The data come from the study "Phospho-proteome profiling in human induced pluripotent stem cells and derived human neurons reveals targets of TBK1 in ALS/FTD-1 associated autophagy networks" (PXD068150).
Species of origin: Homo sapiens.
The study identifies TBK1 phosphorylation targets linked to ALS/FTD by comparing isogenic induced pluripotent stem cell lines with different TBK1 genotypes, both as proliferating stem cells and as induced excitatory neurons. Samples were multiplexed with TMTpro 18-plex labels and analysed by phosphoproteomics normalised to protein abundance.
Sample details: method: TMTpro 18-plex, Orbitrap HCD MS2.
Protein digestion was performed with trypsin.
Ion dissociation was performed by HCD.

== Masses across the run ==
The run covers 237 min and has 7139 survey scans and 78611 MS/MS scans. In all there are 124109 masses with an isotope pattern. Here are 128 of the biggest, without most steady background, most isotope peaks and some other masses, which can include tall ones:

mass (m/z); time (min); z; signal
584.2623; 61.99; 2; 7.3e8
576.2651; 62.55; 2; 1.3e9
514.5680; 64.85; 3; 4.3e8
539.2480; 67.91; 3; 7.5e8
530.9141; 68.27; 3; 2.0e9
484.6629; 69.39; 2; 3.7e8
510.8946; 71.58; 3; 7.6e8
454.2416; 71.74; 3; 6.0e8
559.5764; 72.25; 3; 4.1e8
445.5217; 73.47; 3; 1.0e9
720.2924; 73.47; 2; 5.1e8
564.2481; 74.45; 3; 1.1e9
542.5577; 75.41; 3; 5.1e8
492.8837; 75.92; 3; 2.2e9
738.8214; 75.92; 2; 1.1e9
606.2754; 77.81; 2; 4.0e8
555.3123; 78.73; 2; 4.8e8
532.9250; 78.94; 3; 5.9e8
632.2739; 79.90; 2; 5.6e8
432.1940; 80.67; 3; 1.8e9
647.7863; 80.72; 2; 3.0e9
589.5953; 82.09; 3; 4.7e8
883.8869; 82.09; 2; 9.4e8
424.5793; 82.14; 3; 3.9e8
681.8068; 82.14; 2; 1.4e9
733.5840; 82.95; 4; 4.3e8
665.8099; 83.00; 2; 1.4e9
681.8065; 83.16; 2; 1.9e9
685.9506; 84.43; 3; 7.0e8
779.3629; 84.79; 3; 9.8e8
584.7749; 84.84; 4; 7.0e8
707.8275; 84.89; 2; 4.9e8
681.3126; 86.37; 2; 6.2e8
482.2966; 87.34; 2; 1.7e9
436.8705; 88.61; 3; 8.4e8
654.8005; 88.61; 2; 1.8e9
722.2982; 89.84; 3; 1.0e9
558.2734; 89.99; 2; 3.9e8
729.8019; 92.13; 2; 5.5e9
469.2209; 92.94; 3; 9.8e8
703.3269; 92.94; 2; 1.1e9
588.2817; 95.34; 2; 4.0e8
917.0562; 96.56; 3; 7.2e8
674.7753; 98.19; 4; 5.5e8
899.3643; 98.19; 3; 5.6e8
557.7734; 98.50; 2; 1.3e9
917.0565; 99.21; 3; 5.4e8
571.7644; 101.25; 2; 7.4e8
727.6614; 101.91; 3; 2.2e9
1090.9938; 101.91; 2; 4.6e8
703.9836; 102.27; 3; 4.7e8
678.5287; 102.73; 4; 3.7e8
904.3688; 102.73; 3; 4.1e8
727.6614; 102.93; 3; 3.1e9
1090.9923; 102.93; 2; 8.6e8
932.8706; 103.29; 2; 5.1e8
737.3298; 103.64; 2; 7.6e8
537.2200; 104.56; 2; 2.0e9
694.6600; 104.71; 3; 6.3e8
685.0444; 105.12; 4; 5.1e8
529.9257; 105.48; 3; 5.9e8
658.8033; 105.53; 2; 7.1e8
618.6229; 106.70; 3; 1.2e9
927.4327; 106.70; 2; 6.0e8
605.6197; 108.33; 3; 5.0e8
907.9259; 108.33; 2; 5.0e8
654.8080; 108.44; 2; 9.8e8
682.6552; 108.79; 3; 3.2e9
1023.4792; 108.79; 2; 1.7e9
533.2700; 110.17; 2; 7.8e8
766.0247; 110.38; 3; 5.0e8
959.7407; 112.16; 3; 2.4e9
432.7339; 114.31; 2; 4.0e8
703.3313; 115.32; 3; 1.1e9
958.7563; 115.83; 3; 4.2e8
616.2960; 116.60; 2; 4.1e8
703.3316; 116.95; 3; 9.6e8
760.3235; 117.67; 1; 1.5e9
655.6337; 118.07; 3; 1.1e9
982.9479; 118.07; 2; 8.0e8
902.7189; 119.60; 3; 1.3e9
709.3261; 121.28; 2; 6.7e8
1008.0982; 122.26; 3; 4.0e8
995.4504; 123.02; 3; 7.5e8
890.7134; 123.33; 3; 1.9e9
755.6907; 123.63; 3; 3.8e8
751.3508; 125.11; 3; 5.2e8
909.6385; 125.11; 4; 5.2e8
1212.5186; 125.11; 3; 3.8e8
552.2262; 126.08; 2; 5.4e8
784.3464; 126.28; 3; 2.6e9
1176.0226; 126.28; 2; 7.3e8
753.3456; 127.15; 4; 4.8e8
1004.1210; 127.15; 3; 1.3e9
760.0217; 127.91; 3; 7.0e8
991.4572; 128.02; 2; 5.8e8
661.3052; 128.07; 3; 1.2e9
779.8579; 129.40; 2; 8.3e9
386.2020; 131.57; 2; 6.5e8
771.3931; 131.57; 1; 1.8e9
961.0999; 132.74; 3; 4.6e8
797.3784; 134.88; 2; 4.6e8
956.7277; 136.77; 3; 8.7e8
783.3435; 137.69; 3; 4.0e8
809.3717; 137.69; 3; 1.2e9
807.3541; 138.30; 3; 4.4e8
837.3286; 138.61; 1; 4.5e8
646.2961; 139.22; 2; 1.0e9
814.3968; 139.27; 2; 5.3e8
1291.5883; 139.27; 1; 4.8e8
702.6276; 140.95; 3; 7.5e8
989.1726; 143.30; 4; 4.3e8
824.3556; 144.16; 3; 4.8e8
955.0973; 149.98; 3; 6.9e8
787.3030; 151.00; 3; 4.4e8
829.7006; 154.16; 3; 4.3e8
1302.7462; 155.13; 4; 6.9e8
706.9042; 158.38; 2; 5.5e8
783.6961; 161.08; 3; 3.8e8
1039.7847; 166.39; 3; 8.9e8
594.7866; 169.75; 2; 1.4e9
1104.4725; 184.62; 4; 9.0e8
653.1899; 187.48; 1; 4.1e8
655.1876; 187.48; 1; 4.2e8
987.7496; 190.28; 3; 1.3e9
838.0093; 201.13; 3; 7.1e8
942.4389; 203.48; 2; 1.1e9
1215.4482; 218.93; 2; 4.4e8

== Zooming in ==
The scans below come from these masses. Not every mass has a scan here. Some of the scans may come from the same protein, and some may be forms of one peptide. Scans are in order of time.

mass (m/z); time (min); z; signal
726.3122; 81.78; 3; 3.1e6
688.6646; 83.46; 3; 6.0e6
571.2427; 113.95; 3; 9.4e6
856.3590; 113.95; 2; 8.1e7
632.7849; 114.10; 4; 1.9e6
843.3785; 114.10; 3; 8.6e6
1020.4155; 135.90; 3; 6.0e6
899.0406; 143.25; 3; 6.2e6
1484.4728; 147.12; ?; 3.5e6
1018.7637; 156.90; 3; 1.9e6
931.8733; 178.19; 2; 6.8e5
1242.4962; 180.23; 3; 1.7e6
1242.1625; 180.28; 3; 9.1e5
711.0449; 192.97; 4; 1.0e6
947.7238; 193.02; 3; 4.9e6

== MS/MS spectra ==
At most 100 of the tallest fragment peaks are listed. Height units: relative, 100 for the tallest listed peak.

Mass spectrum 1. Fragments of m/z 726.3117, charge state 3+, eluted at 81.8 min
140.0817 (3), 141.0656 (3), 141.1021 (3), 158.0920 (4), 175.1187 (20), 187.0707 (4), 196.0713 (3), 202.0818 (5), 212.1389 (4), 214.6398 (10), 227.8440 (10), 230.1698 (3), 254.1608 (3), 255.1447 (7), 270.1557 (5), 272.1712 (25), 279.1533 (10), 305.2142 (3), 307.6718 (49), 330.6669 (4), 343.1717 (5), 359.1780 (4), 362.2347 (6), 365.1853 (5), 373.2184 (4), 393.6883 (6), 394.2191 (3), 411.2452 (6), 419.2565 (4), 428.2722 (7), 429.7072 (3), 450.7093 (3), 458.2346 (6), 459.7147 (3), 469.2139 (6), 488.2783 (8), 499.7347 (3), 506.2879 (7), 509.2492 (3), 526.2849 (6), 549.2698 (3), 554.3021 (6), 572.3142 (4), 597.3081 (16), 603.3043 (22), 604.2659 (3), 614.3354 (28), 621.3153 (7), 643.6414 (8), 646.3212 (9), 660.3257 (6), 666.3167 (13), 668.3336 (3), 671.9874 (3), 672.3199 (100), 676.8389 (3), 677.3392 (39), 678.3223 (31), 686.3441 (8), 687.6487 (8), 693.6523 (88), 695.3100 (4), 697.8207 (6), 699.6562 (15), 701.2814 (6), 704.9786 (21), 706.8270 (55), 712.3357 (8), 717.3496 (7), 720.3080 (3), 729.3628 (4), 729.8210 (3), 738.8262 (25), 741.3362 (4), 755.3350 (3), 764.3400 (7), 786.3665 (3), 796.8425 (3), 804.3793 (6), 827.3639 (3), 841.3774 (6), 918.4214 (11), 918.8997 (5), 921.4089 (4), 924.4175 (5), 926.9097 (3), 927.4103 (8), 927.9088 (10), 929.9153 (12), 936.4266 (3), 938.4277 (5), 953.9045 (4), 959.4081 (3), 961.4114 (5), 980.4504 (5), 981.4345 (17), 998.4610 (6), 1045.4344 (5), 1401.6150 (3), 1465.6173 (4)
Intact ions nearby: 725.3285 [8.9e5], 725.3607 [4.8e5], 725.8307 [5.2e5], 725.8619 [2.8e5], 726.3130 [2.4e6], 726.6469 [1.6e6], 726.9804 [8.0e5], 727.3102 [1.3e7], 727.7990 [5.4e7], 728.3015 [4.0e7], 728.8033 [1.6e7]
Annotation: 175.1187 y1, 272.1712 y2, 428.2722 y3, 214.6398 y3^2, 614.3354 y5, 307.6718 y5^2, 729.3628 y6, 365.1853 y6^2, 429.7072 y7^2, 738.8262 y14^2, 362.2347 b1, 419.2565 b2, 701.2814 b4, 158.0920 y1-17, 254.1608 y2-18, 255.1447 y2-17, 411.2452 y3-17, 270.1557 y4-18^2, 597.3081 y5-17, 712.3357 y6-17, 841.3774 y7-17, 998.4610 y9-64, 1045.4344 y9-17, 1401.6150 y13-18, 706.8270 y14-64^2, 729.8210 y14-18^2, 488.2783 b3-98, 603.3043 b4-98, 660.3257 b5-98, 717.3496 b6-98, 804.3793 b7-98, 918.4214 b8-98, 1465.6173 b13-98, 693.6523 prec-98^3, 704.9786 prec-64^3, 720.3080 prec-18^3, 187.0707 GE internal, 202.0818 SN internal, 343.1717 GER internal, 305.2142 tag ion
Proposed sequence: [TMTpro]-GGS[Phospho]N[Deamidated]GGSNVGM[Oxidation]EDGERPR
Probability: 90%
Protein: Protein PRRC2A (PRRC2A, P48634)

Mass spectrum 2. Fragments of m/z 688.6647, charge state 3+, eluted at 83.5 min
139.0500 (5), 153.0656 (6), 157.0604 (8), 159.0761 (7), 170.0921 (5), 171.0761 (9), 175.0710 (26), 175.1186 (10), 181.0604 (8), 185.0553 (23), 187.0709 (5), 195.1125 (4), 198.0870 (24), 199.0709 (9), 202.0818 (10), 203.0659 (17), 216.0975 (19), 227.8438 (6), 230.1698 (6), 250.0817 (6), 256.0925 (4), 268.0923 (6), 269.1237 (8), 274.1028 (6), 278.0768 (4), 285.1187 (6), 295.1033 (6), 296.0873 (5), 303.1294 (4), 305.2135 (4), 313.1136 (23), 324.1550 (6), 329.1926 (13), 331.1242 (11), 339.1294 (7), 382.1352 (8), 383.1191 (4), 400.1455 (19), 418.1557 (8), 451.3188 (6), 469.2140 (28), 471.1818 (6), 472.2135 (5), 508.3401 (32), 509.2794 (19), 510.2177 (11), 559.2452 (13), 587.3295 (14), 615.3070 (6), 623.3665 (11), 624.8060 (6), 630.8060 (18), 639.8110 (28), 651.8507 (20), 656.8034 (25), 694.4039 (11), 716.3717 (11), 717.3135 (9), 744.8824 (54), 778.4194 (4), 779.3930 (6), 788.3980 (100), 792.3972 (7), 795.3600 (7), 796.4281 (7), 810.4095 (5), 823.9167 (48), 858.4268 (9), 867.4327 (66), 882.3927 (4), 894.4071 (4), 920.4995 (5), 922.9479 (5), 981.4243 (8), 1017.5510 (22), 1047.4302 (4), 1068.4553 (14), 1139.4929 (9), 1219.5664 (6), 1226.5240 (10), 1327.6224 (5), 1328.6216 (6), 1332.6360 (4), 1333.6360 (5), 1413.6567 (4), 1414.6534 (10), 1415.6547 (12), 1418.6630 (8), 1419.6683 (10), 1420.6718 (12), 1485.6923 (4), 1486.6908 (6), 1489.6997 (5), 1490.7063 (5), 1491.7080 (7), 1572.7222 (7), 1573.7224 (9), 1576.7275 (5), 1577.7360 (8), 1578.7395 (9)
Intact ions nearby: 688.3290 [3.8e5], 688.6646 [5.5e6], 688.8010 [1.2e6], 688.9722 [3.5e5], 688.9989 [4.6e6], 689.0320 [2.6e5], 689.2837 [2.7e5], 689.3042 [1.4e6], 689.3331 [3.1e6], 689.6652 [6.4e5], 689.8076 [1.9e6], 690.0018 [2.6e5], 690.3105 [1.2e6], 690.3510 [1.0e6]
Annotation: 451.3188 y1, 508.3401 y2, 623.3665 y3, 694.4039 y4, 920.4995 y6, 1017.5510 y7, 509.2794 y7^2, 587.3295 y8^2, 651.8507 y9^2, 716.3717 y10^2, 744.8824 y11^2, 788.3980 y12^2, 823.9167 y13^2, 867.4327 y14^2, 203.0659 b2, 331.1242 b3, 418.1557 b4, 1047.4302 b10, 779.3930 y12-18^2, 858.4268 y14-18^2, 922.9479 y15-17^2, 185.0553 b2-18, 313.1136 b3-18, 400.1455 b4-18, 471.1818 b5-18, 175.0710 a2, 303.1294 a3, 159.0761 SA internal, 187.0709 GE internal, 195.1125 PP internal, 198.0870 SQ-18 internal, 216.0975 SQ internal, 256.0925 SGE-18 internal, 274.1028 SGE internal, 324.1550 PPE internal, 472.2135 GEER internal, 510.2177 PPEAD internal, 305.2135 tag ion
Proposed sequence: DSQSASGEERPPEADGK[TMTpro]
Probability: 99%
Protein: Protein PRRC2A (PRRC2A, P48634)

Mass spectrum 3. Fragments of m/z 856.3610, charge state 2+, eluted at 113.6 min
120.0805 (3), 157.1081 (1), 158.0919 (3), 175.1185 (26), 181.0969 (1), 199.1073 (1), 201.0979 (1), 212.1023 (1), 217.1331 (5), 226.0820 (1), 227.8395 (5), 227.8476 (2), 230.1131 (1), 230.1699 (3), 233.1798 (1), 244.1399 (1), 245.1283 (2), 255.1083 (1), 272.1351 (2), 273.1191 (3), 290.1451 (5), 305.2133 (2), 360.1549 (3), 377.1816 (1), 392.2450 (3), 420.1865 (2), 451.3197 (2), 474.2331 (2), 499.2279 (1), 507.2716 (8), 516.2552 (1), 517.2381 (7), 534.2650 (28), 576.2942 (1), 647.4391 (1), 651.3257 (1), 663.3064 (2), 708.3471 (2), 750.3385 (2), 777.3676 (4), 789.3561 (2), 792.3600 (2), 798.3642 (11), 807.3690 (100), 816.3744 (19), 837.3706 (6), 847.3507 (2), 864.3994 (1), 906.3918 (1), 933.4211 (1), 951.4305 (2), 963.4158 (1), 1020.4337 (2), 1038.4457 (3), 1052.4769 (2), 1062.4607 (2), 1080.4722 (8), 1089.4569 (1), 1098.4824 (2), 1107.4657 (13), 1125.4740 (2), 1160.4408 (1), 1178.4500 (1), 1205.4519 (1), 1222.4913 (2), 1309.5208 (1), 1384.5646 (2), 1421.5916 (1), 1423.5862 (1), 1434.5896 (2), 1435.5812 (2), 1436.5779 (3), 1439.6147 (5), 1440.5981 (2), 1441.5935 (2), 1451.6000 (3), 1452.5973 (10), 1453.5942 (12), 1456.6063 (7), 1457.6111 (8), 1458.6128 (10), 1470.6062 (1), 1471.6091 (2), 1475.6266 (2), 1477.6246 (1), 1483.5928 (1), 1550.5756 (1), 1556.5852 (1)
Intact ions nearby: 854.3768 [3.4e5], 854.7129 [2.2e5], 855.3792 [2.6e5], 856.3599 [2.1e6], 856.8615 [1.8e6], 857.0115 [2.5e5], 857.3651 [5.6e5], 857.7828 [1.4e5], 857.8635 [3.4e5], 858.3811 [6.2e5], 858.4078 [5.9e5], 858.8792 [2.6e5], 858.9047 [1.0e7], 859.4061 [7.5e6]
Annotation: 175.1185 y1, 290.1451 y2, 534.2650 y4, 663.3064 y5, 750.3385 y6, 837.3706 y7, 1205.4519 y11, 392.2450 b1, 507.2716 b2, 651.3257 b4, 708.3471 b5, 1178.4500 b9, 157.1081 y1-18, 158.0919 y1-17, 272.1351 y2-18, 273.1191 y2-17, 420.1865 y3-17, 516.2552 y4-18, 517.2381 y4-17, 906.3918 y8-98, 963.4158 y9-98, 1020.4337 y10-98, 1107.4657 y11-98, 1222.4913 y12-98, 576.2942 b3-18, 777.3676 b6-98, 864.3994 b7-98, 951.4305 b8-98, 1080.4722 b9-98, 1160.4408 b9-18, 1439.6147 b12-98, 807.3690 prec-98^2, 847.3507 prec-18^2, 217.1331 PF-28 internal, 245.1283 PF internal, 360.1549 PFD internal, 120.0805 Imm-F, 305.2133 tag ion
Proposed sequence: [TMTpro]-SDSGGS[Phospho]SSEPFDR
Probability: 98%
Protein: Protein PRRC2A (PRRC2A, P48634)

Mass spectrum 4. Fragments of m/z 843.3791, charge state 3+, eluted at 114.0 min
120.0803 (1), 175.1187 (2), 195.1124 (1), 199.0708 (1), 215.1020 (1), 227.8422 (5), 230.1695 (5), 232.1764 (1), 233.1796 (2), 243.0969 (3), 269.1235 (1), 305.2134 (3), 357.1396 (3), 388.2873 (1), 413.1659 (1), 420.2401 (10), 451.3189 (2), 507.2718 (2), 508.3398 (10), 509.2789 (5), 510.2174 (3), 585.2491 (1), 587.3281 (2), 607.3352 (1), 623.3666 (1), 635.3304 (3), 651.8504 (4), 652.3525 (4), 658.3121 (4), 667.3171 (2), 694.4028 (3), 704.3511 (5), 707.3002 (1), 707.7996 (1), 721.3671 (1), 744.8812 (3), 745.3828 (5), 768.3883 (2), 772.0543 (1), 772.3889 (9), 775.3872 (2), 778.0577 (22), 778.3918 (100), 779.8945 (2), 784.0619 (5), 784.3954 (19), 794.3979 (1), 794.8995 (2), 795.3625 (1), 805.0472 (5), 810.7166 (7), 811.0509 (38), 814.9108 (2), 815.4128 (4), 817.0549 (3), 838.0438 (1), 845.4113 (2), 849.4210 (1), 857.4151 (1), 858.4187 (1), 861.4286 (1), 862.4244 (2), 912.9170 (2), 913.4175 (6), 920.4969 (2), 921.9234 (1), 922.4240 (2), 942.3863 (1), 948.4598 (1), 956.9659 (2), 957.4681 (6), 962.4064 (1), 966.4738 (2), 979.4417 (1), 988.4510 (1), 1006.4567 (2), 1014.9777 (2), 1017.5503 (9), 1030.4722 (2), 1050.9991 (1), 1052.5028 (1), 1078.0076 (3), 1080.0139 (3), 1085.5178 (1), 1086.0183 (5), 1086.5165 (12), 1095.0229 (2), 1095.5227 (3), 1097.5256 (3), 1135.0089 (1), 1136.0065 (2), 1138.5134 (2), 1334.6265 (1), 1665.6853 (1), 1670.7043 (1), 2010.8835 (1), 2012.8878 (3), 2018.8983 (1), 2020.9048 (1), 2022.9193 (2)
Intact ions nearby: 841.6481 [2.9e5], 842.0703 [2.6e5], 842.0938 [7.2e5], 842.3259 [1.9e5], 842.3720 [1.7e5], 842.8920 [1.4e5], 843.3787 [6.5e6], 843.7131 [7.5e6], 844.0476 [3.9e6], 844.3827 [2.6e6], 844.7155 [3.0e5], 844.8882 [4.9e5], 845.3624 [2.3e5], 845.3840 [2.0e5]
Compared with scan 2, the neutral mass is about 464.14 Da heavier. Shared peaks include scan 2's y3, y4, y6, y7, y7^2, y8^2, y9^2 and y11^2.
Annotation: 451.3189 y1, 508.3398 y2, 623.3666 y3, 694.4028 y4, 920.4969 y6, 1017.5503 y7, 509.2789 y7^2, 587.3281 y8^2, 651.8504 y9^2, 744.8812 y11^2, 420.2401 b1, 507.2718 b2, 635.3304 b3, 814.9108 y13-98^2, 704.3511 b4-98, 775.3872 b5-98, 942.3863 b6-98, 707.3002 b10-98^2, 607.3352 a3, 810.7166 prec-98^3, 305.2134 tag ion, 652.3525 y9^2+i, 707.7996 b10-98^2+i, 745.3828 y11^2+i, 815.4128 y13-98^2+i
Proposed sequence: [TMTpro]-DSQS[Phospho]AS[Phospho]GEERPPEADGK[TMTpro]
Probability: 99%
Protein: Protein PRRC2A (PRRC2A, P48634)

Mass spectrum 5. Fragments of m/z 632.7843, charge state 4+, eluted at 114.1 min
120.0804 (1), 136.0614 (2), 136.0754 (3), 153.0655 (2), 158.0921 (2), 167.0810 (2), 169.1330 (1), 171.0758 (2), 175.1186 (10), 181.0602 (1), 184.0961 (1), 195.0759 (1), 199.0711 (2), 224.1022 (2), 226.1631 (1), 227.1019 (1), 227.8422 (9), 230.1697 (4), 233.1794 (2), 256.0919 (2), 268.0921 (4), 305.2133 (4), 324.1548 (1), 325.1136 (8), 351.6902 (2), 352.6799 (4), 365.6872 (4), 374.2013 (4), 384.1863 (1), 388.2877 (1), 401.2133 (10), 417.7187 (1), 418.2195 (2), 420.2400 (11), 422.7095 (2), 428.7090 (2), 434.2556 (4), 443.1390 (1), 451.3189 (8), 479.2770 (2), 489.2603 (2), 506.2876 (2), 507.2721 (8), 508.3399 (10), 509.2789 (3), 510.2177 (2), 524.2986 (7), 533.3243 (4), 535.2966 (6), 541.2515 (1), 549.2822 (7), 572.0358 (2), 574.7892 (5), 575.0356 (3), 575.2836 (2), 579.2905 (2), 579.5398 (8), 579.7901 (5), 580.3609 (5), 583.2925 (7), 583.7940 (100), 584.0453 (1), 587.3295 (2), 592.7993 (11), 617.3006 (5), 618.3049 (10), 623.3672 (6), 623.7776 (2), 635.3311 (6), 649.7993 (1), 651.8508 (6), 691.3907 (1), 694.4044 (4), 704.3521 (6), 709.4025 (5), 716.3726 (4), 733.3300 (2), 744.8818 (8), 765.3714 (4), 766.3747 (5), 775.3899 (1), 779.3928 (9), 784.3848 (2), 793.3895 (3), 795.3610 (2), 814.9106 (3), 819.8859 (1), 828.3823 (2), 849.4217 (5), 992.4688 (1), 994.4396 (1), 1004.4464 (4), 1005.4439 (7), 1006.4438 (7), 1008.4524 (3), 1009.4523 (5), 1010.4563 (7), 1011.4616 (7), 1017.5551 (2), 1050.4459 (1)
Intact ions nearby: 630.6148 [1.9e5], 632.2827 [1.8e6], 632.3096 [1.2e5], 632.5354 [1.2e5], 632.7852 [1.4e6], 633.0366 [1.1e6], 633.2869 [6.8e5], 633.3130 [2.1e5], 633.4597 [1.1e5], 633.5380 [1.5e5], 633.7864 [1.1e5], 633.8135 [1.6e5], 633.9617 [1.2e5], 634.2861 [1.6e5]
The same neutral mass as scan 4, at another charge and at about the same time. Recurring here: scan 4's y2, y3, y4, y7, y7^2, y8^2, y9^2 and y11^2.
Annotation: 451.3189 y1, 226.1631 y1^2, 508.3399 y2, 623.3672 y3, 694.4044 y4, 1017.5551 y7, 509.2789 y7^2, 587.3295 y8^2, 651.8508 y9^2, 716.3726 y10^2, 744.8818 y11^2, 828.3823 y12^2, 420.2400 b1, 507.2721 b2, 635.3311 b3, 779.3928 y12-98^2, 814.9106 y13-98^2, 489.2603 b2-18, 618.3049 b3-17, 704.3521 b4-98, 775.3899 b5-98, 479.2770 a2, 324.1548 PPE internal, 510.2177 PPEAD internal, 305.2133 tag ion
Proposed sequence: [TMTpro]-DSQS[Phospho]AS[Phospho]GEERPPEADGK[TMTpro]
Probability: 99%
Protein: Protein PRRC2A (PRRC2A, P48634)

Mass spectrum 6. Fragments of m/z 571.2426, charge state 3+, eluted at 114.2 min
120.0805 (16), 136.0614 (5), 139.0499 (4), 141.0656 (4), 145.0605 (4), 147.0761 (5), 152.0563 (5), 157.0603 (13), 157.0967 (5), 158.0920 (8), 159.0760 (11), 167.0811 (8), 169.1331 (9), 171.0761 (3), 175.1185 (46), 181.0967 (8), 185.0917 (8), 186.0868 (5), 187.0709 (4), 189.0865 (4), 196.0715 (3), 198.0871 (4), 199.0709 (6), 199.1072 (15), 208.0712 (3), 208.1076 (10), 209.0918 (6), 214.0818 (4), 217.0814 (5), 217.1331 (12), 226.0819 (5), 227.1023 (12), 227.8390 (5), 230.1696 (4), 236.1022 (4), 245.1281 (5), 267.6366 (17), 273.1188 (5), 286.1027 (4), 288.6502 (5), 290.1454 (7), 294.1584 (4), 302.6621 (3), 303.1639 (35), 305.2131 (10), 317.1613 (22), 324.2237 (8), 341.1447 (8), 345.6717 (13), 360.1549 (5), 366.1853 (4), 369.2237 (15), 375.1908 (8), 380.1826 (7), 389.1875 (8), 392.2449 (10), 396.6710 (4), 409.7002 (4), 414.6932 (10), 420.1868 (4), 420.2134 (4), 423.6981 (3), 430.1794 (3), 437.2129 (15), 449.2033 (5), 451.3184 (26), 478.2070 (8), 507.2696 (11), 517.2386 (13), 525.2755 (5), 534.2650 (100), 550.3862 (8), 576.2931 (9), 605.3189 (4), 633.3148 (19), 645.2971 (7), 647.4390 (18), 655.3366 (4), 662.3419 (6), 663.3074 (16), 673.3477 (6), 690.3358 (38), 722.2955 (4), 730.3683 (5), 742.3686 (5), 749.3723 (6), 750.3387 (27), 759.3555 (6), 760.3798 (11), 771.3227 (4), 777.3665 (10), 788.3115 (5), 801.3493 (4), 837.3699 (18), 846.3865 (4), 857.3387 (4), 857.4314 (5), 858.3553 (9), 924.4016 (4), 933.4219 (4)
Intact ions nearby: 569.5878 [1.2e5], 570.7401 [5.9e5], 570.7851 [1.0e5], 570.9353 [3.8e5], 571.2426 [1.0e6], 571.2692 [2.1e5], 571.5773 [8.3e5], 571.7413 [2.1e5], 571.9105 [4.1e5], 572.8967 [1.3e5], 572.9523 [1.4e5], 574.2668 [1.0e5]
The same neutral mass as scan 3, in a different charge state. A modification may sit on another residue here, which would move the fragments between the two sites. The peaks in common include that scan's b1, b2, y1, y2, y4, y5, y6 and y7.
Annotation: 175.1185 y1, 290.1454 y2, 437.2129 y3, 534.2650 y4, 267.6366 y4^2, 663.3074 y5, 750.3387 y6, 837.3699 y7, 924.4016 y8, 392.2449 b1, 507.2696 b2, 788.3115 b5, 158.0920 y1-17, 273.1188 y2-17, 420.1868 y3-17, 517.2386 y4-17, 645.2971 y5-18, 576.2931 b3-98, 633.3148 b4-98, 690.3358 b5-98, 777.3665 b6-98, 857.3387 b6-18, 145.0605 GS internal, 189.0865 SE-28 internal, 199.0709 SE-18 internal, 199.1072 EP-28 internal, 209.0918 EP-18 internal, 217.0814 SE internal, 217.1331 PF-28 internal, 227.1023 EP internal, 245.1281 PF internal, 360.1549 PFD internal, 120.0805 Imm-F, 305.2131 tag ion
Proposed sequence: [TMTpro]-SDS[Phospho]GGSSSEPFDR
Probability: 98%
Protein: Protein PRRC2A (PRRC2A, P48634)

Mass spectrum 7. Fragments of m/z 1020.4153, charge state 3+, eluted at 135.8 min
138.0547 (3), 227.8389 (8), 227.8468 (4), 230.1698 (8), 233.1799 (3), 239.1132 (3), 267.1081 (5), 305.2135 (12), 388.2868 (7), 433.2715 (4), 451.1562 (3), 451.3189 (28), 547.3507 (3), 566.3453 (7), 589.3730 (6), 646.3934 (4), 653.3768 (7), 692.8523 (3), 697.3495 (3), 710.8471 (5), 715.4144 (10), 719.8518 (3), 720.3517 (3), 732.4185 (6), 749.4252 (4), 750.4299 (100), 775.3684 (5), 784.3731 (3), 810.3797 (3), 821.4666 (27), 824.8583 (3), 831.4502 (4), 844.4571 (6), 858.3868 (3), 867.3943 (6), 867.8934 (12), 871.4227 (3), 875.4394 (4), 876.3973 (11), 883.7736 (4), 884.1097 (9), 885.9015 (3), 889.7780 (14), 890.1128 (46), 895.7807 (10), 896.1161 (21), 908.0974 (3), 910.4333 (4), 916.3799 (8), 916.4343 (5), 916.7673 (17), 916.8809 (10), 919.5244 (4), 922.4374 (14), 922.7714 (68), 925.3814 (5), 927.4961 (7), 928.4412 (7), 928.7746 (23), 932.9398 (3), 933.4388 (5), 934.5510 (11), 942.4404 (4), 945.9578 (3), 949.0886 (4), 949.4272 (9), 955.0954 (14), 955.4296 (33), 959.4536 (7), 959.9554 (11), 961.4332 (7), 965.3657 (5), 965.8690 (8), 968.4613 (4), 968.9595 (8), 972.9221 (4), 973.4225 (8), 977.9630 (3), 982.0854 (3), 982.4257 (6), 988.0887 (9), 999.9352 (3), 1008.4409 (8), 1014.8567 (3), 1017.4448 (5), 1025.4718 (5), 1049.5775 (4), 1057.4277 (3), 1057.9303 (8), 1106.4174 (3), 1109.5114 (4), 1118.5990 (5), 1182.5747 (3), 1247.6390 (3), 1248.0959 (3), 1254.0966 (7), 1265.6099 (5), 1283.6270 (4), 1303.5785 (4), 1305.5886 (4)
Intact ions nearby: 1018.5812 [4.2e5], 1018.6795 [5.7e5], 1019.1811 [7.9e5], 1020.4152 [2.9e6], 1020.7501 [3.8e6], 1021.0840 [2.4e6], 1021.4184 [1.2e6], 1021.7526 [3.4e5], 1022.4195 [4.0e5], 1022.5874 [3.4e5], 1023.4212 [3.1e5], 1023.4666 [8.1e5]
Annotation: 451.3189 y1, 566.3453 y2, 653.3768 y3, 750.4299 y4, 821.4666 y5, 934.5510 y6, 1049.5775 y7, 433.2715 b1, 589.3730 b2, 646.3934 b3, 942.4404 b5, 732.4185 y4-18, 1118.5990 y8-98, 1247.6390 y9-98, 692.8523 y10-98^2, 715.4144 b4-98, 844.4571 b5-98, 1025.4718 b6-98, 1106.4174 b6-17, 305.2135 tag ion
Proposed sequence: [TMTpro]-QRGS[Phospho]ET[Phospho]GS[Phospho]ETHES[Phospho]DLAPSDK[TMTpro]
Probability: 55%
Lower-ranked matches: [TMTpro]-QRGS[Phospho]ET[Phospho]GSET[Phospho]HES[Phospho]DLAPSDK[TMTpro] (30%); [TMTpro]-QRGS[Phospho]ETGS[Phospho]ET[Phospho]HES[Phospho]DLAPSDK[TMTpro] (10%)
The fragments leave the site open.
Protein: Protein PRRC2A (PRRC2A, P48634)

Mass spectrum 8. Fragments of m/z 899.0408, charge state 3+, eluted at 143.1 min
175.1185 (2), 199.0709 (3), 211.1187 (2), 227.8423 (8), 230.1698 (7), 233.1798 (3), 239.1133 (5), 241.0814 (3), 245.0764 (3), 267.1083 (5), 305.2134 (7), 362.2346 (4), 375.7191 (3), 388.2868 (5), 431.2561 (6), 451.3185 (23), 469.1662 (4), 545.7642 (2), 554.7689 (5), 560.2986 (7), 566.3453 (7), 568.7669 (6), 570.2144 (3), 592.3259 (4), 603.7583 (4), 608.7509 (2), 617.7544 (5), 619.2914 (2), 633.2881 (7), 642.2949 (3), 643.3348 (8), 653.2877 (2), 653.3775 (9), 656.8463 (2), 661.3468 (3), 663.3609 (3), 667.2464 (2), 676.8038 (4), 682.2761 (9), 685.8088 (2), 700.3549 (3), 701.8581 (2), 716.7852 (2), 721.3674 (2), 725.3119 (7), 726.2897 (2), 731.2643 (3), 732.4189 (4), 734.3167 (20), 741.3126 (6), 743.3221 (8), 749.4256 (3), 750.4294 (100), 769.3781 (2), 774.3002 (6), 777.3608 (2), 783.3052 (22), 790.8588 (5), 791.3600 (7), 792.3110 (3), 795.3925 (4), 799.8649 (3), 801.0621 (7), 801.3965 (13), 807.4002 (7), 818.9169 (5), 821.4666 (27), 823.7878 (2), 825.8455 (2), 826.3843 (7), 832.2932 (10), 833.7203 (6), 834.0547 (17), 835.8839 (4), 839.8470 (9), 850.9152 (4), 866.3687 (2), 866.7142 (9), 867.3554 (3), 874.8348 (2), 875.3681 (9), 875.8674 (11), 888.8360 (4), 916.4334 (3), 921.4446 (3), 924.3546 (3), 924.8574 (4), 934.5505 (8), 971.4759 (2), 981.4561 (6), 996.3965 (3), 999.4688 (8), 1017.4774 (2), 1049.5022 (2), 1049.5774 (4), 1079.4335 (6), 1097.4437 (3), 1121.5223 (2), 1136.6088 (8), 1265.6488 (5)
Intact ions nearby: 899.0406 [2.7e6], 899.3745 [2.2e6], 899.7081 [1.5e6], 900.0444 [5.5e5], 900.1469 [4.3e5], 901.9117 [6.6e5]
Annotation: 451.3185 y1, 566.3453 y2, 653.3775 y3, 750.4294 y4, 375.7191 y4^2, 821.4666 y5, 934.5505 y6, 1049.5774 y7, 1136.6088 y8, 1265.6488 y9, 701.8581 y10^2, 362.2346 b1, 732.4189 y4-18, 431.2561 b2-98, 560.2986 b3-98, 661.3468 b4-98, 741.3126 b4-18, 731.2643 b10-98^2, 832.2932 b12-98^2, 888.8360 b13-98^2, 924.3546 b14-98^2, 469.1662 HESD internal, 305.2134 tag ion, 924.8574 b14-98^2+i
Proposed sequence: [TMTpro]-GS[Phospho]ETGS[Phospho]ET[Phospho]HESDLAPSDK[TMTpro]
Probability: 60%
Lower-ranked matches: [TMTpro]-GS[Phospho]ET[Phospho]GS[Phospho]ETHESDLAPSDK[TMTpro] (20%); [TMTpro]-GS[Phospho]ET[Phospho]GSET[Phospho]HESDLAPSDK[TMTpro] (15%)
The fragments leave the site open.
Protein: Protein PRRC2A (PRRC2A, P48634)

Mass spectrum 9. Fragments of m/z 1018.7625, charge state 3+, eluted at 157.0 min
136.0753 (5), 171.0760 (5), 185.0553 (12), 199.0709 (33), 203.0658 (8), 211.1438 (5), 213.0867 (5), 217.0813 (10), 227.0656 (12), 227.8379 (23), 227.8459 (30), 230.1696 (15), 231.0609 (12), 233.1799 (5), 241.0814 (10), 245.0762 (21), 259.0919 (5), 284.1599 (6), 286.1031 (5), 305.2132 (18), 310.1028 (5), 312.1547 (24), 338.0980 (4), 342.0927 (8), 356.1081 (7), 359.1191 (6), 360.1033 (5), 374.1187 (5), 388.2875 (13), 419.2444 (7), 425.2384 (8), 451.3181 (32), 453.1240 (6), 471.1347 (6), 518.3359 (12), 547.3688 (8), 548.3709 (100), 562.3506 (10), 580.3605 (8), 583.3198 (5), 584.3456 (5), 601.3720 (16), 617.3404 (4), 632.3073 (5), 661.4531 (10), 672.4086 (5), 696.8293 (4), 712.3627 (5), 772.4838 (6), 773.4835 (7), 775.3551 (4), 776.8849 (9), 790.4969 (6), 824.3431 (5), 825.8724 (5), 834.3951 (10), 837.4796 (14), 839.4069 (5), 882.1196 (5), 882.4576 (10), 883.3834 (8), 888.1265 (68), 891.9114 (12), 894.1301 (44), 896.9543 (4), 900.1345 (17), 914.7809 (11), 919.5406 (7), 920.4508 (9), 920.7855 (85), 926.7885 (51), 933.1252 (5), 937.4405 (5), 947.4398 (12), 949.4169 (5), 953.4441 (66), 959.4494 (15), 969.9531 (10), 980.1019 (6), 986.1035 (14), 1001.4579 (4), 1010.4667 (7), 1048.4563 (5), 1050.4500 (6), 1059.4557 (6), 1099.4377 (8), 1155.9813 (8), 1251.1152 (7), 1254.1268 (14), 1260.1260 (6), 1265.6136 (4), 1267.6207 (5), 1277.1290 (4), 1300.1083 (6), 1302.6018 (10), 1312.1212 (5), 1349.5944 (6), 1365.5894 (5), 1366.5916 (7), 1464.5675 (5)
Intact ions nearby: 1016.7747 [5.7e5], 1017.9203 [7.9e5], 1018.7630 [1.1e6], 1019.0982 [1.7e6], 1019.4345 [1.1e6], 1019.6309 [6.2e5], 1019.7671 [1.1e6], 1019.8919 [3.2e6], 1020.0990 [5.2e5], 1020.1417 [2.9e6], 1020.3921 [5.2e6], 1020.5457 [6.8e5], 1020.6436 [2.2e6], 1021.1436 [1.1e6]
Annotation: 451.3181 y1, 548.3709 y2, 661.4531 y3, 790.4969 y4, 919.5406 y5, 1059.4557 y14^2, 518.3359 b2, 772.4838 y4-18, 1010.4667 y14-98^2, 1050.4500 y14-18^2, 601.3720 b3-98, 672.4086 b4-98, 839.4069 b5-98, 986.1035 prec-98^3, 136.0753 Imm-Y, 305.2132 tag ion
Proposed sequence: [TMTpro]-GRT[Phospho]AS[Phospho]ETRS[Phospho]EGS[Phospho]EYEEIPK[TMTpro]
Probability: 30%
Lower-ranked matches: [TMTpro]-GRT[Phospho]AS[Phospho]ET[Phospho]RS[Phospho]EGSEYEEIPK[TMTpro] (15%); [TMTpro]-GRT[Phospho]AS[Phospho]ET[Phospho]RSEGS[Phospho]EYEEIPK[TMTpro] (15%); [TMTpro]-GRT[Phospho]AS[Phospho]ETRSEGS[Phospho]EY[Phospho]EEIPK[TMTpro] (5%); other (35%)
The fragments leave the site open.
Protein: Protein PRRC2A (PRRC2A, P48634), if the peptide is right

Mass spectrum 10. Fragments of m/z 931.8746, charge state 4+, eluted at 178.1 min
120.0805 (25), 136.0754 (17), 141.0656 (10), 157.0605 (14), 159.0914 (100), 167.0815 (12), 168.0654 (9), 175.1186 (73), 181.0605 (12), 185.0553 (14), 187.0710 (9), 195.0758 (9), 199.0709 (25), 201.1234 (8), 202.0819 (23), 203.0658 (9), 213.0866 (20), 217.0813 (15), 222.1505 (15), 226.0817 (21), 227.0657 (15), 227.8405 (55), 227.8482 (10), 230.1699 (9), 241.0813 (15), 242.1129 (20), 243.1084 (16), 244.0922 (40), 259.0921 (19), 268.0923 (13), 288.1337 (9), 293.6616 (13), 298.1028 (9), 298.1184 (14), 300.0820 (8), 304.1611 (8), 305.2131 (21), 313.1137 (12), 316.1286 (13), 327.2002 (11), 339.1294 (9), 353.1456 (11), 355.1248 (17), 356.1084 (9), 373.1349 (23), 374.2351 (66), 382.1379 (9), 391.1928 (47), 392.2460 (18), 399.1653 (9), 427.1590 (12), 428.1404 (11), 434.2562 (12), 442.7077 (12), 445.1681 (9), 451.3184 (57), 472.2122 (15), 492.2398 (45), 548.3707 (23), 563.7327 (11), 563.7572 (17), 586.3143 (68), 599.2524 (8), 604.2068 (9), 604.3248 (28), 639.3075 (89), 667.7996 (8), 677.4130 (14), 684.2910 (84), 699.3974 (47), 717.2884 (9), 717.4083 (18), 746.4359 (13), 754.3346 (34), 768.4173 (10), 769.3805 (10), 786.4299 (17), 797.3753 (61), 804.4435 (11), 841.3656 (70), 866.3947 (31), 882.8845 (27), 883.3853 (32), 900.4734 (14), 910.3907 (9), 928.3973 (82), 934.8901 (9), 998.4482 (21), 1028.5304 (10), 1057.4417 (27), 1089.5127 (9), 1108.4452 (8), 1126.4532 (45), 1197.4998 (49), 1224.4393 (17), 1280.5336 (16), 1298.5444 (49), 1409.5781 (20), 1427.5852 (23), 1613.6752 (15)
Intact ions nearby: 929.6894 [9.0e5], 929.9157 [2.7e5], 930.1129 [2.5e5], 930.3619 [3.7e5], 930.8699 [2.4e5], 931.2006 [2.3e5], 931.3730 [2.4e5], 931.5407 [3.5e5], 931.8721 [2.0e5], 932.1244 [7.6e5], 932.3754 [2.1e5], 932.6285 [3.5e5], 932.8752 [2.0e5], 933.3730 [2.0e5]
Annotation: 175.1186 y1, 304.1611 y2, 391.1928 y3, 492.2398 y4, 639.3075 y5, 754.3346 y6, 841.3656 y7, 928.3973 y8, 1057.4417 y9, 1224.4393 y10, 472.2122 b1, 684.2910 b3, 797.3753 b4, 998.4482 b6, 910.3907 y8-18, 1126.4532 y10-98, 563.7327 y10-98^2, 604.2068 y10-17^2, 1197.4998 y11-98, 599.2524 y11-98^2, 1298.5444 y12-98, 1427.5852 y13-98, 1613.6752 y14-98, 586.3143 b3-98, 699.3974 b4-98, 786.4299 b5-98, 866.3947 b5-18, 900.4734 b6-98, 1028.5304 b7-98, 769.3805 a4, 185.0553 SD-18 internal, 199.0709 ES-18 internal, 201.1234 LS internal, 202.0819 SN internal, 203.0658 SD internal, 213.0866 PD internal, 217.0813 ES internal, 241.0813 EE-18 internal, 243.1084 NQ internal, 244.0922 DQ internal, 259.0921 EE internal, 288.1337 EW-28 internal, 298.1184 EW-18 internal, 316.1286 EW internal, 355.1248 NEE-18 internal, 373.1349 NEE internal, 427.1590 EEW-18 internal, 445.1681 EEW internal, 120.0805 Imm-F, 159.0914 Imm-W, 305.2131 tag ion
Proposed sequence: [TMTpro]-S[Phospho]PDLSNQNSDQANEEWETAS[Phospho]ESSDFTSER
Probability: 99%
Protein: Protein PRRC2A (PRRC2A, P48634)

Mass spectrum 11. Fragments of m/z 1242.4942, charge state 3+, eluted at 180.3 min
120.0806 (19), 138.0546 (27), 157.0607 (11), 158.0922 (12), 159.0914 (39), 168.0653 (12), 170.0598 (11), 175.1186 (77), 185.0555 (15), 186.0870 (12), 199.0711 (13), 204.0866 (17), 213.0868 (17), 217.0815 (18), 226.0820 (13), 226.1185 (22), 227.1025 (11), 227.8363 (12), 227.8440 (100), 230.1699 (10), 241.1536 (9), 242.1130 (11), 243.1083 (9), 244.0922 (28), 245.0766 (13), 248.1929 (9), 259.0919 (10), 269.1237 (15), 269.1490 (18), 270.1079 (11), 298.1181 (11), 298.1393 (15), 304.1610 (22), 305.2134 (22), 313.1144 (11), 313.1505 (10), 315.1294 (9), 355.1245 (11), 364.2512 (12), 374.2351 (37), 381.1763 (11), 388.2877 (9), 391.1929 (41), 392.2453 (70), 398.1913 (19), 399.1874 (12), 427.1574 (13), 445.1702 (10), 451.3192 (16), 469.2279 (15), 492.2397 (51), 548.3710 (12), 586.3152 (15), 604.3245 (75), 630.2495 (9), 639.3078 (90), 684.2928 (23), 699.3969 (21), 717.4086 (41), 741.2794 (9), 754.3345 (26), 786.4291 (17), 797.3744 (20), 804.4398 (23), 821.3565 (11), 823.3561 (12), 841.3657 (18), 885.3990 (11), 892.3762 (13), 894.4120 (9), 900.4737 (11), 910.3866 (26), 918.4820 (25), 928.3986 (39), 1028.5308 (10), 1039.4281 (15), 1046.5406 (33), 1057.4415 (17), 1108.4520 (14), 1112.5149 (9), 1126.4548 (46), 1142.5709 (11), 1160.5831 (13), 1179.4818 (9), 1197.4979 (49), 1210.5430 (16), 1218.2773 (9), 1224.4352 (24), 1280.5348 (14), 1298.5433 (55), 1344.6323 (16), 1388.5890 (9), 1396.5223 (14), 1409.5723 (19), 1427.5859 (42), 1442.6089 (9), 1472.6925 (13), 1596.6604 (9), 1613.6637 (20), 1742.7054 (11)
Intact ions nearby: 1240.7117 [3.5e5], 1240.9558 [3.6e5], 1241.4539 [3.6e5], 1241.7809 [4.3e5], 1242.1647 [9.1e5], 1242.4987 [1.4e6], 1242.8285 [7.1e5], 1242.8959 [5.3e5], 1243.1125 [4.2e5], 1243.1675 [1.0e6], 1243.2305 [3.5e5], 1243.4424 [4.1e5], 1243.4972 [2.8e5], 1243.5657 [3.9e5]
Annotation: 175.1186 y1, 304.1610 y2, 391.1929 y3, 492.2397 y4, 639.3078 y5, 754.3345 y6, 841.3657 y7, 928.3986 y8, 1057.4415 y9, 1224.4352 y10, 1396.5223 y12, 392.2453 b1, 604.3245 b3, 717.4086 b4, 804.4398 b5, 918.4820 b6, 1046.5406 b7, 1160.5831 b8, 1442.6089 b10, 158.0922 y1-17, 823.3561 y7-18, 910.3866 y8-18, 1039.4281 y9-18, 1126.4548 y10-98, 1197.4979 y11-98, 1298.5433 y12-98, 1427.5859 y13-98, 1613.6637 y14-98, 1742.7054 y15-98, 586.3152 b3-18, 699.3969 b4-18, 786.4291 b5-18, 900.4737 b6-18, 1028.5308 b7-18, 1142.5709 b8-18, 1344.6323 b10-98, 1472.6925 b11-98, 364.2512 a1, 186.0870 AN internal, 199.0711 ES-18 internal, 213.0868 PD internal, 217.0815 ES internal, 243.1083 NQ internal, 244.0922 DQ internal, 259.0919 EE internal, 315.1294 DQA internal, 427.1574 EEW-18 internal, 445.1702 EEW internal, 120.0806 Imm-F, 159.0914 Imm-W, 305.2134 tag ion
Proposed sequence: [TMTpro]-SPDLSNQNS[Phospho]DQANEEWETAS[Phospho]ESSDFTSER as its M+1 isotope
Probability: 45%
Lower-ranked matches: [TMTpro]-SPDLSNQNS[Phospho]DQAN[Deamidated]EEWETAS[Phospho]ESSDFTSER (45%)
Deamidation and a 13C precursor both add about 1 Da.
Protein: Protein PRRC2A (PRRC2A, P48634)

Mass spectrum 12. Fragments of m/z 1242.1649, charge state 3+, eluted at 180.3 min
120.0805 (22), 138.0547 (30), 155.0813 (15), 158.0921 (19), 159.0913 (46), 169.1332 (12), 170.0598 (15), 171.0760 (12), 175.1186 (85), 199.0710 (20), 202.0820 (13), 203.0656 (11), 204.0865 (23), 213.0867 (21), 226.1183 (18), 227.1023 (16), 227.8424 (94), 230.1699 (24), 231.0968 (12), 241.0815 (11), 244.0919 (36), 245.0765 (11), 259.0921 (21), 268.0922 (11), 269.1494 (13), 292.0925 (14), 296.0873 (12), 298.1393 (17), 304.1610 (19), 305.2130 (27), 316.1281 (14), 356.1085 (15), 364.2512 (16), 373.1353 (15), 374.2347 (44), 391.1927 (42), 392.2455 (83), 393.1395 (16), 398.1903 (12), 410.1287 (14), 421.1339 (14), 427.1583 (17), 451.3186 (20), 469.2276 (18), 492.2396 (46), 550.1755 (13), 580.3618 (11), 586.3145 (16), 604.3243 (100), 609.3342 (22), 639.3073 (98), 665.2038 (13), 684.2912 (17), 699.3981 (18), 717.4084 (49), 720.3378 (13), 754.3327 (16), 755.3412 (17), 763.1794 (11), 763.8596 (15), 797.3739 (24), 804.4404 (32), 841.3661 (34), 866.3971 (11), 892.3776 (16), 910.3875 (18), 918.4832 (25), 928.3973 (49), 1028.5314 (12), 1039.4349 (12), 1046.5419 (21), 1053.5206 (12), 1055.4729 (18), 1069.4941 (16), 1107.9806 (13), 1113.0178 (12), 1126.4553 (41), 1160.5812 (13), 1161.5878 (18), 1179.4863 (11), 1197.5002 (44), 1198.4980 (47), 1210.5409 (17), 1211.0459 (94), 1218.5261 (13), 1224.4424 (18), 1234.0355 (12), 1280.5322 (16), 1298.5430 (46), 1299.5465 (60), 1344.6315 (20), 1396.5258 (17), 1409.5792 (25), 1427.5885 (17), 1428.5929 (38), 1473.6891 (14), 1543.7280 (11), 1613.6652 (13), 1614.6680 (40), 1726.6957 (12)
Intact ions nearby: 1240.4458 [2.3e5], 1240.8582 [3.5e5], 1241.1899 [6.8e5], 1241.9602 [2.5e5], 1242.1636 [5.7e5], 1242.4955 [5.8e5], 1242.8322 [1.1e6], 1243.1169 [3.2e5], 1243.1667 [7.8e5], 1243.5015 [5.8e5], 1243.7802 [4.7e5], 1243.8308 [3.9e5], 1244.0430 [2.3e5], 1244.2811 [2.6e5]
Same neutral mass as scan 10, in a different charge state, but 2 min later. A modification may sit on another residue here, which would move the fragments between the two sites. The peaks in common include that scan's y1, y2, y3, y4, y5, y6, y7 and y10.
Annotation: 175.1186 y1, 304.1610 y2, 391.1927 y3, 492.2396 y4, 639.3073 y5, 754.3327 y6, 841.3661 y7, 1224.4424 y10, 1396.5258 y12, 392.2455 b1, 604.3243 b3, 717.4084 b4, 804.4404 b5, 918.4832 b6, 1046.5419 b7, 1160.5812 b8, 158.0921 y1-17, 910.3875 y8-98, 1039.4349 y9-98, 1126.4553 y10-98, 1197.5002 y11-98, 1298.5430 y12-98, 1427.5885 y13-98, 1613.6652 y14-98, 586.3145 b3-18, 699.3981 b4-18, 1028.5314 b7-18, 1344.6315 b10-98, 1543.7280 b12-98, 364.2512 a1, 202.0820 SN internal, 203.0656 SD internal, 213.0867 PD internal, 231.0968 ET internal, 241.0815 EE-18 internal, 244.0919 DQ internal, 259.0921 EE internal, 316.1281 EW internal, 373.1353 NEE internal, 120.0805 Imm-F, 159.0913 Imm-W, 305.2130 tag ion, 1161.5878 b8+i, 1198.4980 y11-98+i, 1299.5465 y12-98+i
Proposed sequence: [TMTpro]-SPDLSNQNS[Phospho]DQANEEWETASES[Phospho]SDFTSER
Probability: 65%
Lower-ranked matches: [TMTpro]-SPDLSNQNS[Phospho]DQANEEWETAS[Phospho]ESSDFTSER (30%); [TMTpro]-SPDLSNQNS[Phospho]DQANEEWETASESS[Phospho]DFTSER (5%)
The fragments leave the site open.
Protein: Protein PRRC2A (PRRC2A, P48634)

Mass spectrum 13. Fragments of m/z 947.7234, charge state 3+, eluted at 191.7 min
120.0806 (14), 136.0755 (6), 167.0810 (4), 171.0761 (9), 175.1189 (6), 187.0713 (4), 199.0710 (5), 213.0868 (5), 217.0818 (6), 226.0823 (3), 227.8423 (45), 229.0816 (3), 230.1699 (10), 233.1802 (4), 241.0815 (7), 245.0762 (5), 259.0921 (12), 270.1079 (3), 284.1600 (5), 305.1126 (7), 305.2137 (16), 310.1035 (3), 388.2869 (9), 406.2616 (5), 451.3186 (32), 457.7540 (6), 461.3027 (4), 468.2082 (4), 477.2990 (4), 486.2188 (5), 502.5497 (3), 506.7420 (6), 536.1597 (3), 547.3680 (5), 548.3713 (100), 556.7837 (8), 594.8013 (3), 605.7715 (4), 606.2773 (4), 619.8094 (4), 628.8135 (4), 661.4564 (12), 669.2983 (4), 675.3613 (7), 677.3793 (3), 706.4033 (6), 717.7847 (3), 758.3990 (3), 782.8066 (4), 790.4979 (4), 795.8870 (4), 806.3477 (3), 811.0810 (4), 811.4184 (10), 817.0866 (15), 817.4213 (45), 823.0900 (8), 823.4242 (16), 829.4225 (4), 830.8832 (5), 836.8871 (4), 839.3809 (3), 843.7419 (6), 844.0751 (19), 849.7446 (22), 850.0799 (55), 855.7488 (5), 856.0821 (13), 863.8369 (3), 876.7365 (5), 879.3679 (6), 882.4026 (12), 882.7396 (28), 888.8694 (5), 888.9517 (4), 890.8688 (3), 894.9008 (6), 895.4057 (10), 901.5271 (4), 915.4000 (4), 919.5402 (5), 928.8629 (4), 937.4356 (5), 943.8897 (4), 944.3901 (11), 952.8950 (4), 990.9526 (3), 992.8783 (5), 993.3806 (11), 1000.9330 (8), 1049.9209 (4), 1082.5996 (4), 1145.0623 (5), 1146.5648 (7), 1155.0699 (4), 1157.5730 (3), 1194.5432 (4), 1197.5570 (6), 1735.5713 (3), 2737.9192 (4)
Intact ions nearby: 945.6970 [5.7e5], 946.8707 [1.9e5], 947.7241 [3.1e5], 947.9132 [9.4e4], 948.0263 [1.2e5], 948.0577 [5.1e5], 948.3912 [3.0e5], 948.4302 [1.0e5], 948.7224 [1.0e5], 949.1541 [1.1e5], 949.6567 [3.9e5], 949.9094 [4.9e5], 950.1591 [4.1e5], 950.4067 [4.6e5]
Annotation: 451.3186 y1, 548.3713 y2, 661.4564 y3, 790.4979 y4, 919.5402 y5, 1082.5996 y6, 406.2616 b1, 477.2990 b2, 901.5271 y5-18, 675.3613 b4-98, 506.7420 b6-98^2, 136.0755 Imm-Y, 305.2137 tag ion
Proposed sequence: [TMTpro]-TAS[Phospho]ET[Phospho]RS[Phospho]EGS[Phospho]EYEEIPK[TMTpro]
Probability: 90%
Protein: Protein PRRC2A (PRRC2A, P48634)

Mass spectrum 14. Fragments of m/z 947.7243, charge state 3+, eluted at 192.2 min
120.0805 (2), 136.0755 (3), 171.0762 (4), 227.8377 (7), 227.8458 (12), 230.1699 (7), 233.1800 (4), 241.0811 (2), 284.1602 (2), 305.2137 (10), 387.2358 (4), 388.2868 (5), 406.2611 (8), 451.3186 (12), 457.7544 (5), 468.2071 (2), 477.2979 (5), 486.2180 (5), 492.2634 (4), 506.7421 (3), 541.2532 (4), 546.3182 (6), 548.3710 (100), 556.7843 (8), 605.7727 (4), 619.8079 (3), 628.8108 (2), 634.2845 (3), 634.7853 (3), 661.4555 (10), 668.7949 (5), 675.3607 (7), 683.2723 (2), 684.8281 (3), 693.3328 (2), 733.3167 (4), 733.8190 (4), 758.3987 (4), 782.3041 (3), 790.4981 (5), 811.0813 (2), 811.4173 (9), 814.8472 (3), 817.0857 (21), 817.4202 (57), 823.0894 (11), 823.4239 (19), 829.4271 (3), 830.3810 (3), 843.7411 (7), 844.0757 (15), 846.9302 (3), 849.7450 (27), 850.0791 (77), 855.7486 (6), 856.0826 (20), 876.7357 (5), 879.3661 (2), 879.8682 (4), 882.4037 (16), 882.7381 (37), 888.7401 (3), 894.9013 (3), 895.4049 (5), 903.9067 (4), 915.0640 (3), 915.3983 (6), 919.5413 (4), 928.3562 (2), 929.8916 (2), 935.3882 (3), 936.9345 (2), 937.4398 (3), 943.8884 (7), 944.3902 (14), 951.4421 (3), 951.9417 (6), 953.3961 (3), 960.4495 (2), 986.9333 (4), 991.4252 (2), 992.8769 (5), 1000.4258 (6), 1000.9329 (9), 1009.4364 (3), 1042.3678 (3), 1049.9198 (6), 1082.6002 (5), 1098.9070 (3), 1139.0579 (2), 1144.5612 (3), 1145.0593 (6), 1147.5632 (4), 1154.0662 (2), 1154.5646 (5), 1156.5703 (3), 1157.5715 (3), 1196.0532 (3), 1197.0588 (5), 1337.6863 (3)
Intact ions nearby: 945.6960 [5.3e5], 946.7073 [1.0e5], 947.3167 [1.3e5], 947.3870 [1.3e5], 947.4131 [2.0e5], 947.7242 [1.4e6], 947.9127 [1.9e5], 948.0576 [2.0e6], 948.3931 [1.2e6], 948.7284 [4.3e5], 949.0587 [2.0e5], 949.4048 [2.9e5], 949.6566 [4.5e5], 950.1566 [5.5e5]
Same precursor as scan 13. Shared peaks include that scan's b1, b2, y1, y2, y3, y4, y5 and y6.
Annotation: 451.3186 y1, 548.3710 y2, 661.4555 y3, 790.4981 y4, 919.5413 y5, 1082.6002 y6, 406.2611 b1, 477.2979 b2, 387.2358 y4-17^2, 1337.6863 y9-98, 546.3182 b3-98, 675.3607 b4-98, 506.7421 b6-98^2, 683.2723 b9-98^2, 915.0640 prec-98^3, 136.0755 Imm-Y, 305.2137 tag ion, 915.3983 prec-98^3+i
Proposed sequence: [TMTpro]-TAS[Phospho]ET[Phospho]RS[Phospho]EGS[Phospho]EYEEIPK[TMTpro]
Probability: 95%
Protein: Protein PRRC2A (PRRC2A, P48634)

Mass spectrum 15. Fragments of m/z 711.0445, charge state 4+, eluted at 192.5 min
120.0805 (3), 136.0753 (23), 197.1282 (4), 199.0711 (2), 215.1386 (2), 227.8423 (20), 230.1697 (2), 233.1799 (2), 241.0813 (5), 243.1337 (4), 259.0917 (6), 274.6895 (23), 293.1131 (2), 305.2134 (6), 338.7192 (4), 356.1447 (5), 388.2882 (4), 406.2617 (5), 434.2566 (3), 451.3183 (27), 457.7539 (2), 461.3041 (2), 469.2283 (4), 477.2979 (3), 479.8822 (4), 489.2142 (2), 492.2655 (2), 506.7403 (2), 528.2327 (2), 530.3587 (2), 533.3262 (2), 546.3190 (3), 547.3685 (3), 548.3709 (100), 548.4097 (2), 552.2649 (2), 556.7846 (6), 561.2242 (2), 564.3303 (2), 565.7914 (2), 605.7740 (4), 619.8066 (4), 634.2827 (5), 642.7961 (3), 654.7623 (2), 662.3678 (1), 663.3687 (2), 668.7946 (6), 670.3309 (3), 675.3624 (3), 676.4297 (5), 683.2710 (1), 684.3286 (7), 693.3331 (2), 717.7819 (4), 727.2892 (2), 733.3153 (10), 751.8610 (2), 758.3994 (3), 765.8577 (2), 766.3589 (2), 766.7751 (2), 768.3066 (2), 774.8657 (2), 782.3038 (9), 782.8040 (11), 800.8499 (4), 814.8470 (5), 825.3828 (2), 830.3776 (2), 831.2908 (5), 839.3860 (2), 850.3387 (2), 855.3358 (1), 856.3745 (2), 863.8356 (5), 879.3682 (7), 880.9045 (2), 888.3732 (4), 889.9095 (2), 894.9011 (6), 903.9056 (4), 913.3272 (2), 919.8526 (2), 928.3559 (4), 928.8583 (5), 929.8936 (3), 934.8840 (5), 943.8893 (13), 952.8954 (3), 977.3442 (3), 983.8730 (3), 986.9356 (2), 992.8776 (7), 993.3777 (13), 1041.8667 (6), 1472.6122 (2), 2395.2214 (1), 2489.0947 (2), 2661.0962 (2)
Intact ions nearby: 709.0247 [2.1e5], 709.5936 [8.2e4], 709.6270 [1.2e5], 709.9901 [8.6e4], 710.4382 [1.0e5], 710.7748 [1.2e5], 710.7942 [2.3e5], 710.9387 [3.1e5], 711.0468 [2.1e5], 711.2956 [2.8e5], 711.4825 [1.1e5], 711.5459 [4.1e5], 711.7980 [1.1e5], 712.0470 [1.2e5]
Same neutral mass as scan 13, in a different charge state. Shared peaks include scan 13's b1, b2, y1 and y2.
Annotation: 451.3183 y1, 548.3709 y2, 274.6895 y2^2, 406.2617 b1, 477.2979 b2, 530.3587 y2-18, 546.3190 b3-98, 675.3624 b4-98, 856.3745 b5-98, 506.7403 b6-98^2, 654.7623 b8-98^2, 683.2710 b9-98^2, 766.7751 b10-98^2, 831.2908 b11-98^2, 977.3442 b13-98^2, 1041.8667 b14-98^2, 469.2283 EEIP internal, 136.0753 Imm-Y, 305.2134 tag ion
Proposed sequence: [TMTpro]-TAS[Phospho]ET[Phospho]RS[Phospho]EGS[Phospho]EYEEIPK[TMTpro]
Probability: 90%
Protein: Protein PRRC2A (PRRC2A, P48634)

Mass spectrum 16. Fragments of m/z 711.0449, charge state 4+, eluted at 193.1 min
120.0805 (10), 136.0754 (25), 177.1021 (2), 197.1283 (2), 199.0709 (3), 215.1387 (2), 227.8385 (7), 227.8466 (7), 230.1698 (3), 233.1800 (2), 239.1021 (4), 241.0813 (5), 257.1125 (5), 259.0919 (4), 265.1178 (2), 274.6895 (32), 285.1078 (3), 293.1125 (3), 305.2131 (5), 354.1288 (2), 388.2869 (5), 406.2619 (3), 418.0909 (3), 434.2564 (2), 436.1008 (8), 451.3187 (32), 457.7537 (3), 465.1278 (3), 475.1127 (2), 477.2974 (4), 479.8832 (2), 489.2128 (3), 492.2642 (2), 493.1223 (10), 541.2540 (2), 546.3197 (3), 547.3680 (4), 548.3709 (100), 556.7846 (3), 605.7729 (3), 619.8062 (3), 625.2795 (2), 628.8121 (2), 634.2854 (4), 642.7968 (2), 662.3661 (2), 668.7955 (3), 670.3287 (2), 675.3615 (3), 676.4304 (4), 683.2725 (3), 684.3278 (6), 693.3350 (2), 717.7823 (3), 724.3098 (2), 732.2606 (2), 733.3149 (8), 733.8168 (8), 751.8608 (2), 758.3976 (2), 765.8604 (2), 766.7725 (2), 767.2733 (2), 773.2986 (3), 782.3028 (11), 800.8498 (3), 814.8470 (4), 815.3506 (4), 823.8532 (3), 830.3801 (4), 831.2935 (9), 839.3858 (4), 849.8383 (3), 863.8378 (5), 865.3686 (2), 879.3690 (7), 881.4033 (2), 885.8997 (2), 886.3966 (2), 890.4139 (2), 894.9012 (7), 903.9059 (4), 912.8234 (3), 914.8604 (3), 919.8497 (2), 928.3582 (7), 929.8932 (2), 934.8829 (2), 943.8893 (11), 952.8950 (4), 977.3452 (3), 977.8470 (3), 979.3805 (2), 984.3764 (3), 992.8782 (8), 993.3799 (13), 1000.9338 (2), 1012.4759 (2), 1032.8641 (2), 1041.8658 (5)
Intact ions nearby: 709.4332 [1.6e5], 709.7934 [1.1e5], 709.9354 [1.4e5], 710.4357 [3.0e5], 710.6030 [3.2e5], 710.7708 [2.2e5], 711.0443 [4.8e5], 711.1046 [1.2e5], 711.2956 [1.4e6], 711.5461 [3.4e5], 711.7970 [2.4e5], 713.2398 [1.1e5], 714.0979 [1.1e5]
Same neutral mass as scan 14, in a different charge state. Shared peaks include scan 14's b1, b2, y1 and y2.
Annotation: 451.3187 y1, 548.3709 y2, 274.6895 y2^2, 406.2619 b1, 477.2974 b2, 732.2606 b9^2, 546.3197 b3-98, 675.3615 b4-98, 1012.4759 b6-98, 683.2725 b9-98^2, 766.7725 b10-98^2, 831.2935 b11-98^2, 912.8234 b12-98^2, 977.3452 b13-98^2, 1041.8658 b14-98^2, 241.0813 EE-18 internal, 259.0919 EE internal, 265.1178 EY-28 internal, 293.1125 EY internal, 136.0754 Imm-Y, 305.2131 tag ion, 767.2733 b10-98^2+i, 977.8470 b13-98^2+i
Proposed sequence: [TMTpro]-TAS[Phospho]ET[Phospho]RS[Phospho]EGS[Phospho]EYEEIPK[TMTpro]
Probability: 95%
Protein: Protein PRRC2A (PRRC2A, P48634)

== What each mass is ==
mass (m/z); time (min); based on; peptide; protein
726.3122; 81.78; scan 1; [TMTpro]-GGS[Phospho]N[Deamidated]GGSNVGM[Oxidation]EDGERPR; PRRC2A
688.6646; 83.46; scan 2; DSQSASGEERPPEADGK[TMTpro]; PRRC2A
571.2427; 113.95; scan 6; [TMTpro]-SDS[Phospho]GGSSSEPFDR; PRRC2A
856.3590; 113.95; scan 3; [TMTpro]-SDSGGS[Phospho]SSEPFDR; PRRC2A
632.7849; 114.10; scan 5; [TMTpro]-DSQS[Phospho]AS[Phospho]GEERPPEADGK[TMTpro]; PRRC2A
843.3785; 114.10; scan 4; [TMTpro]-DSQS[Phospho]AS[Phospho]GEERPPEADGK[TMTpro]; PRRC2A
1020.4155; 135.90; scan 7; [TMTpro]-QRGS[Phospho]ET[Phospho]GS[Phospho]ETHES[Phospho]DLAPSDK[TMTpro] (site uncertain); PRRC2A
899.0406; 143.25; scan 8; [TMTpro]-GS[Phospho]ETGS[Phospho]ET[Phospho]HESDLAPSDK[TMTpro] (site uncertain); PRRC2A
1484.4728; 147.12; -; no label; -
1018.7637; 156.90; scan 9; [TMTpro]-GRT[Phospho]AS[Phospho]ETRS[Phospho]EGS[Phospho]EYEEIPK[TMTpro] (only a guess); PRRC2A, if the peptide is right
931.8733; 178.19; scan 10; [TMTpro]-S[Phospho]PDLSNQNSDQANEEWETAS[Phospho]ESSDFTSER; PRRC2A
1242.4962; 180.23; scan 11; [TMTpro]-SPDLSNQNS[Phospho]DQANEEWETAS[Phospho]ESSDFTSER as its M+1 isotope (uncertain); PRRC2A
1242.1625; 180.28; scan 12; [TMTpro]-SPDLSNQNS[Phospho]DQANEEWETASES[Phospho]SDFTSER (site uncertain); PRRC2A
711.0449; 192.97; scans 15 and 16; [TMTpro]-TAS[Phospho]ET[Phospho]RS[Phospho]EGS[Phospho]EYEEIPK[TMTpro]; PRRC2A
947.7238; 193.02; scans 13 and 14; [TMTpro]-TAS[Phospho]ET[Phospho]RS[Phospho]EGS[Phospho]EYEEIPK[TMTpro]; PRRC2A

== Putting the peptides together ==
- Scans 1, 2, 3, 4, 5, 6, 7, 8, 10, 11, 12, 13, 14, 15 and 16: 7 peptides of Protein PRRC2A (PRRC2A, P48634). These scans cover residues 360-376, 759-771, 1083-1099, 1103-1122, 1224-1241 and 1306-1334 of its 2157 residues. Scan 9 may belong here too.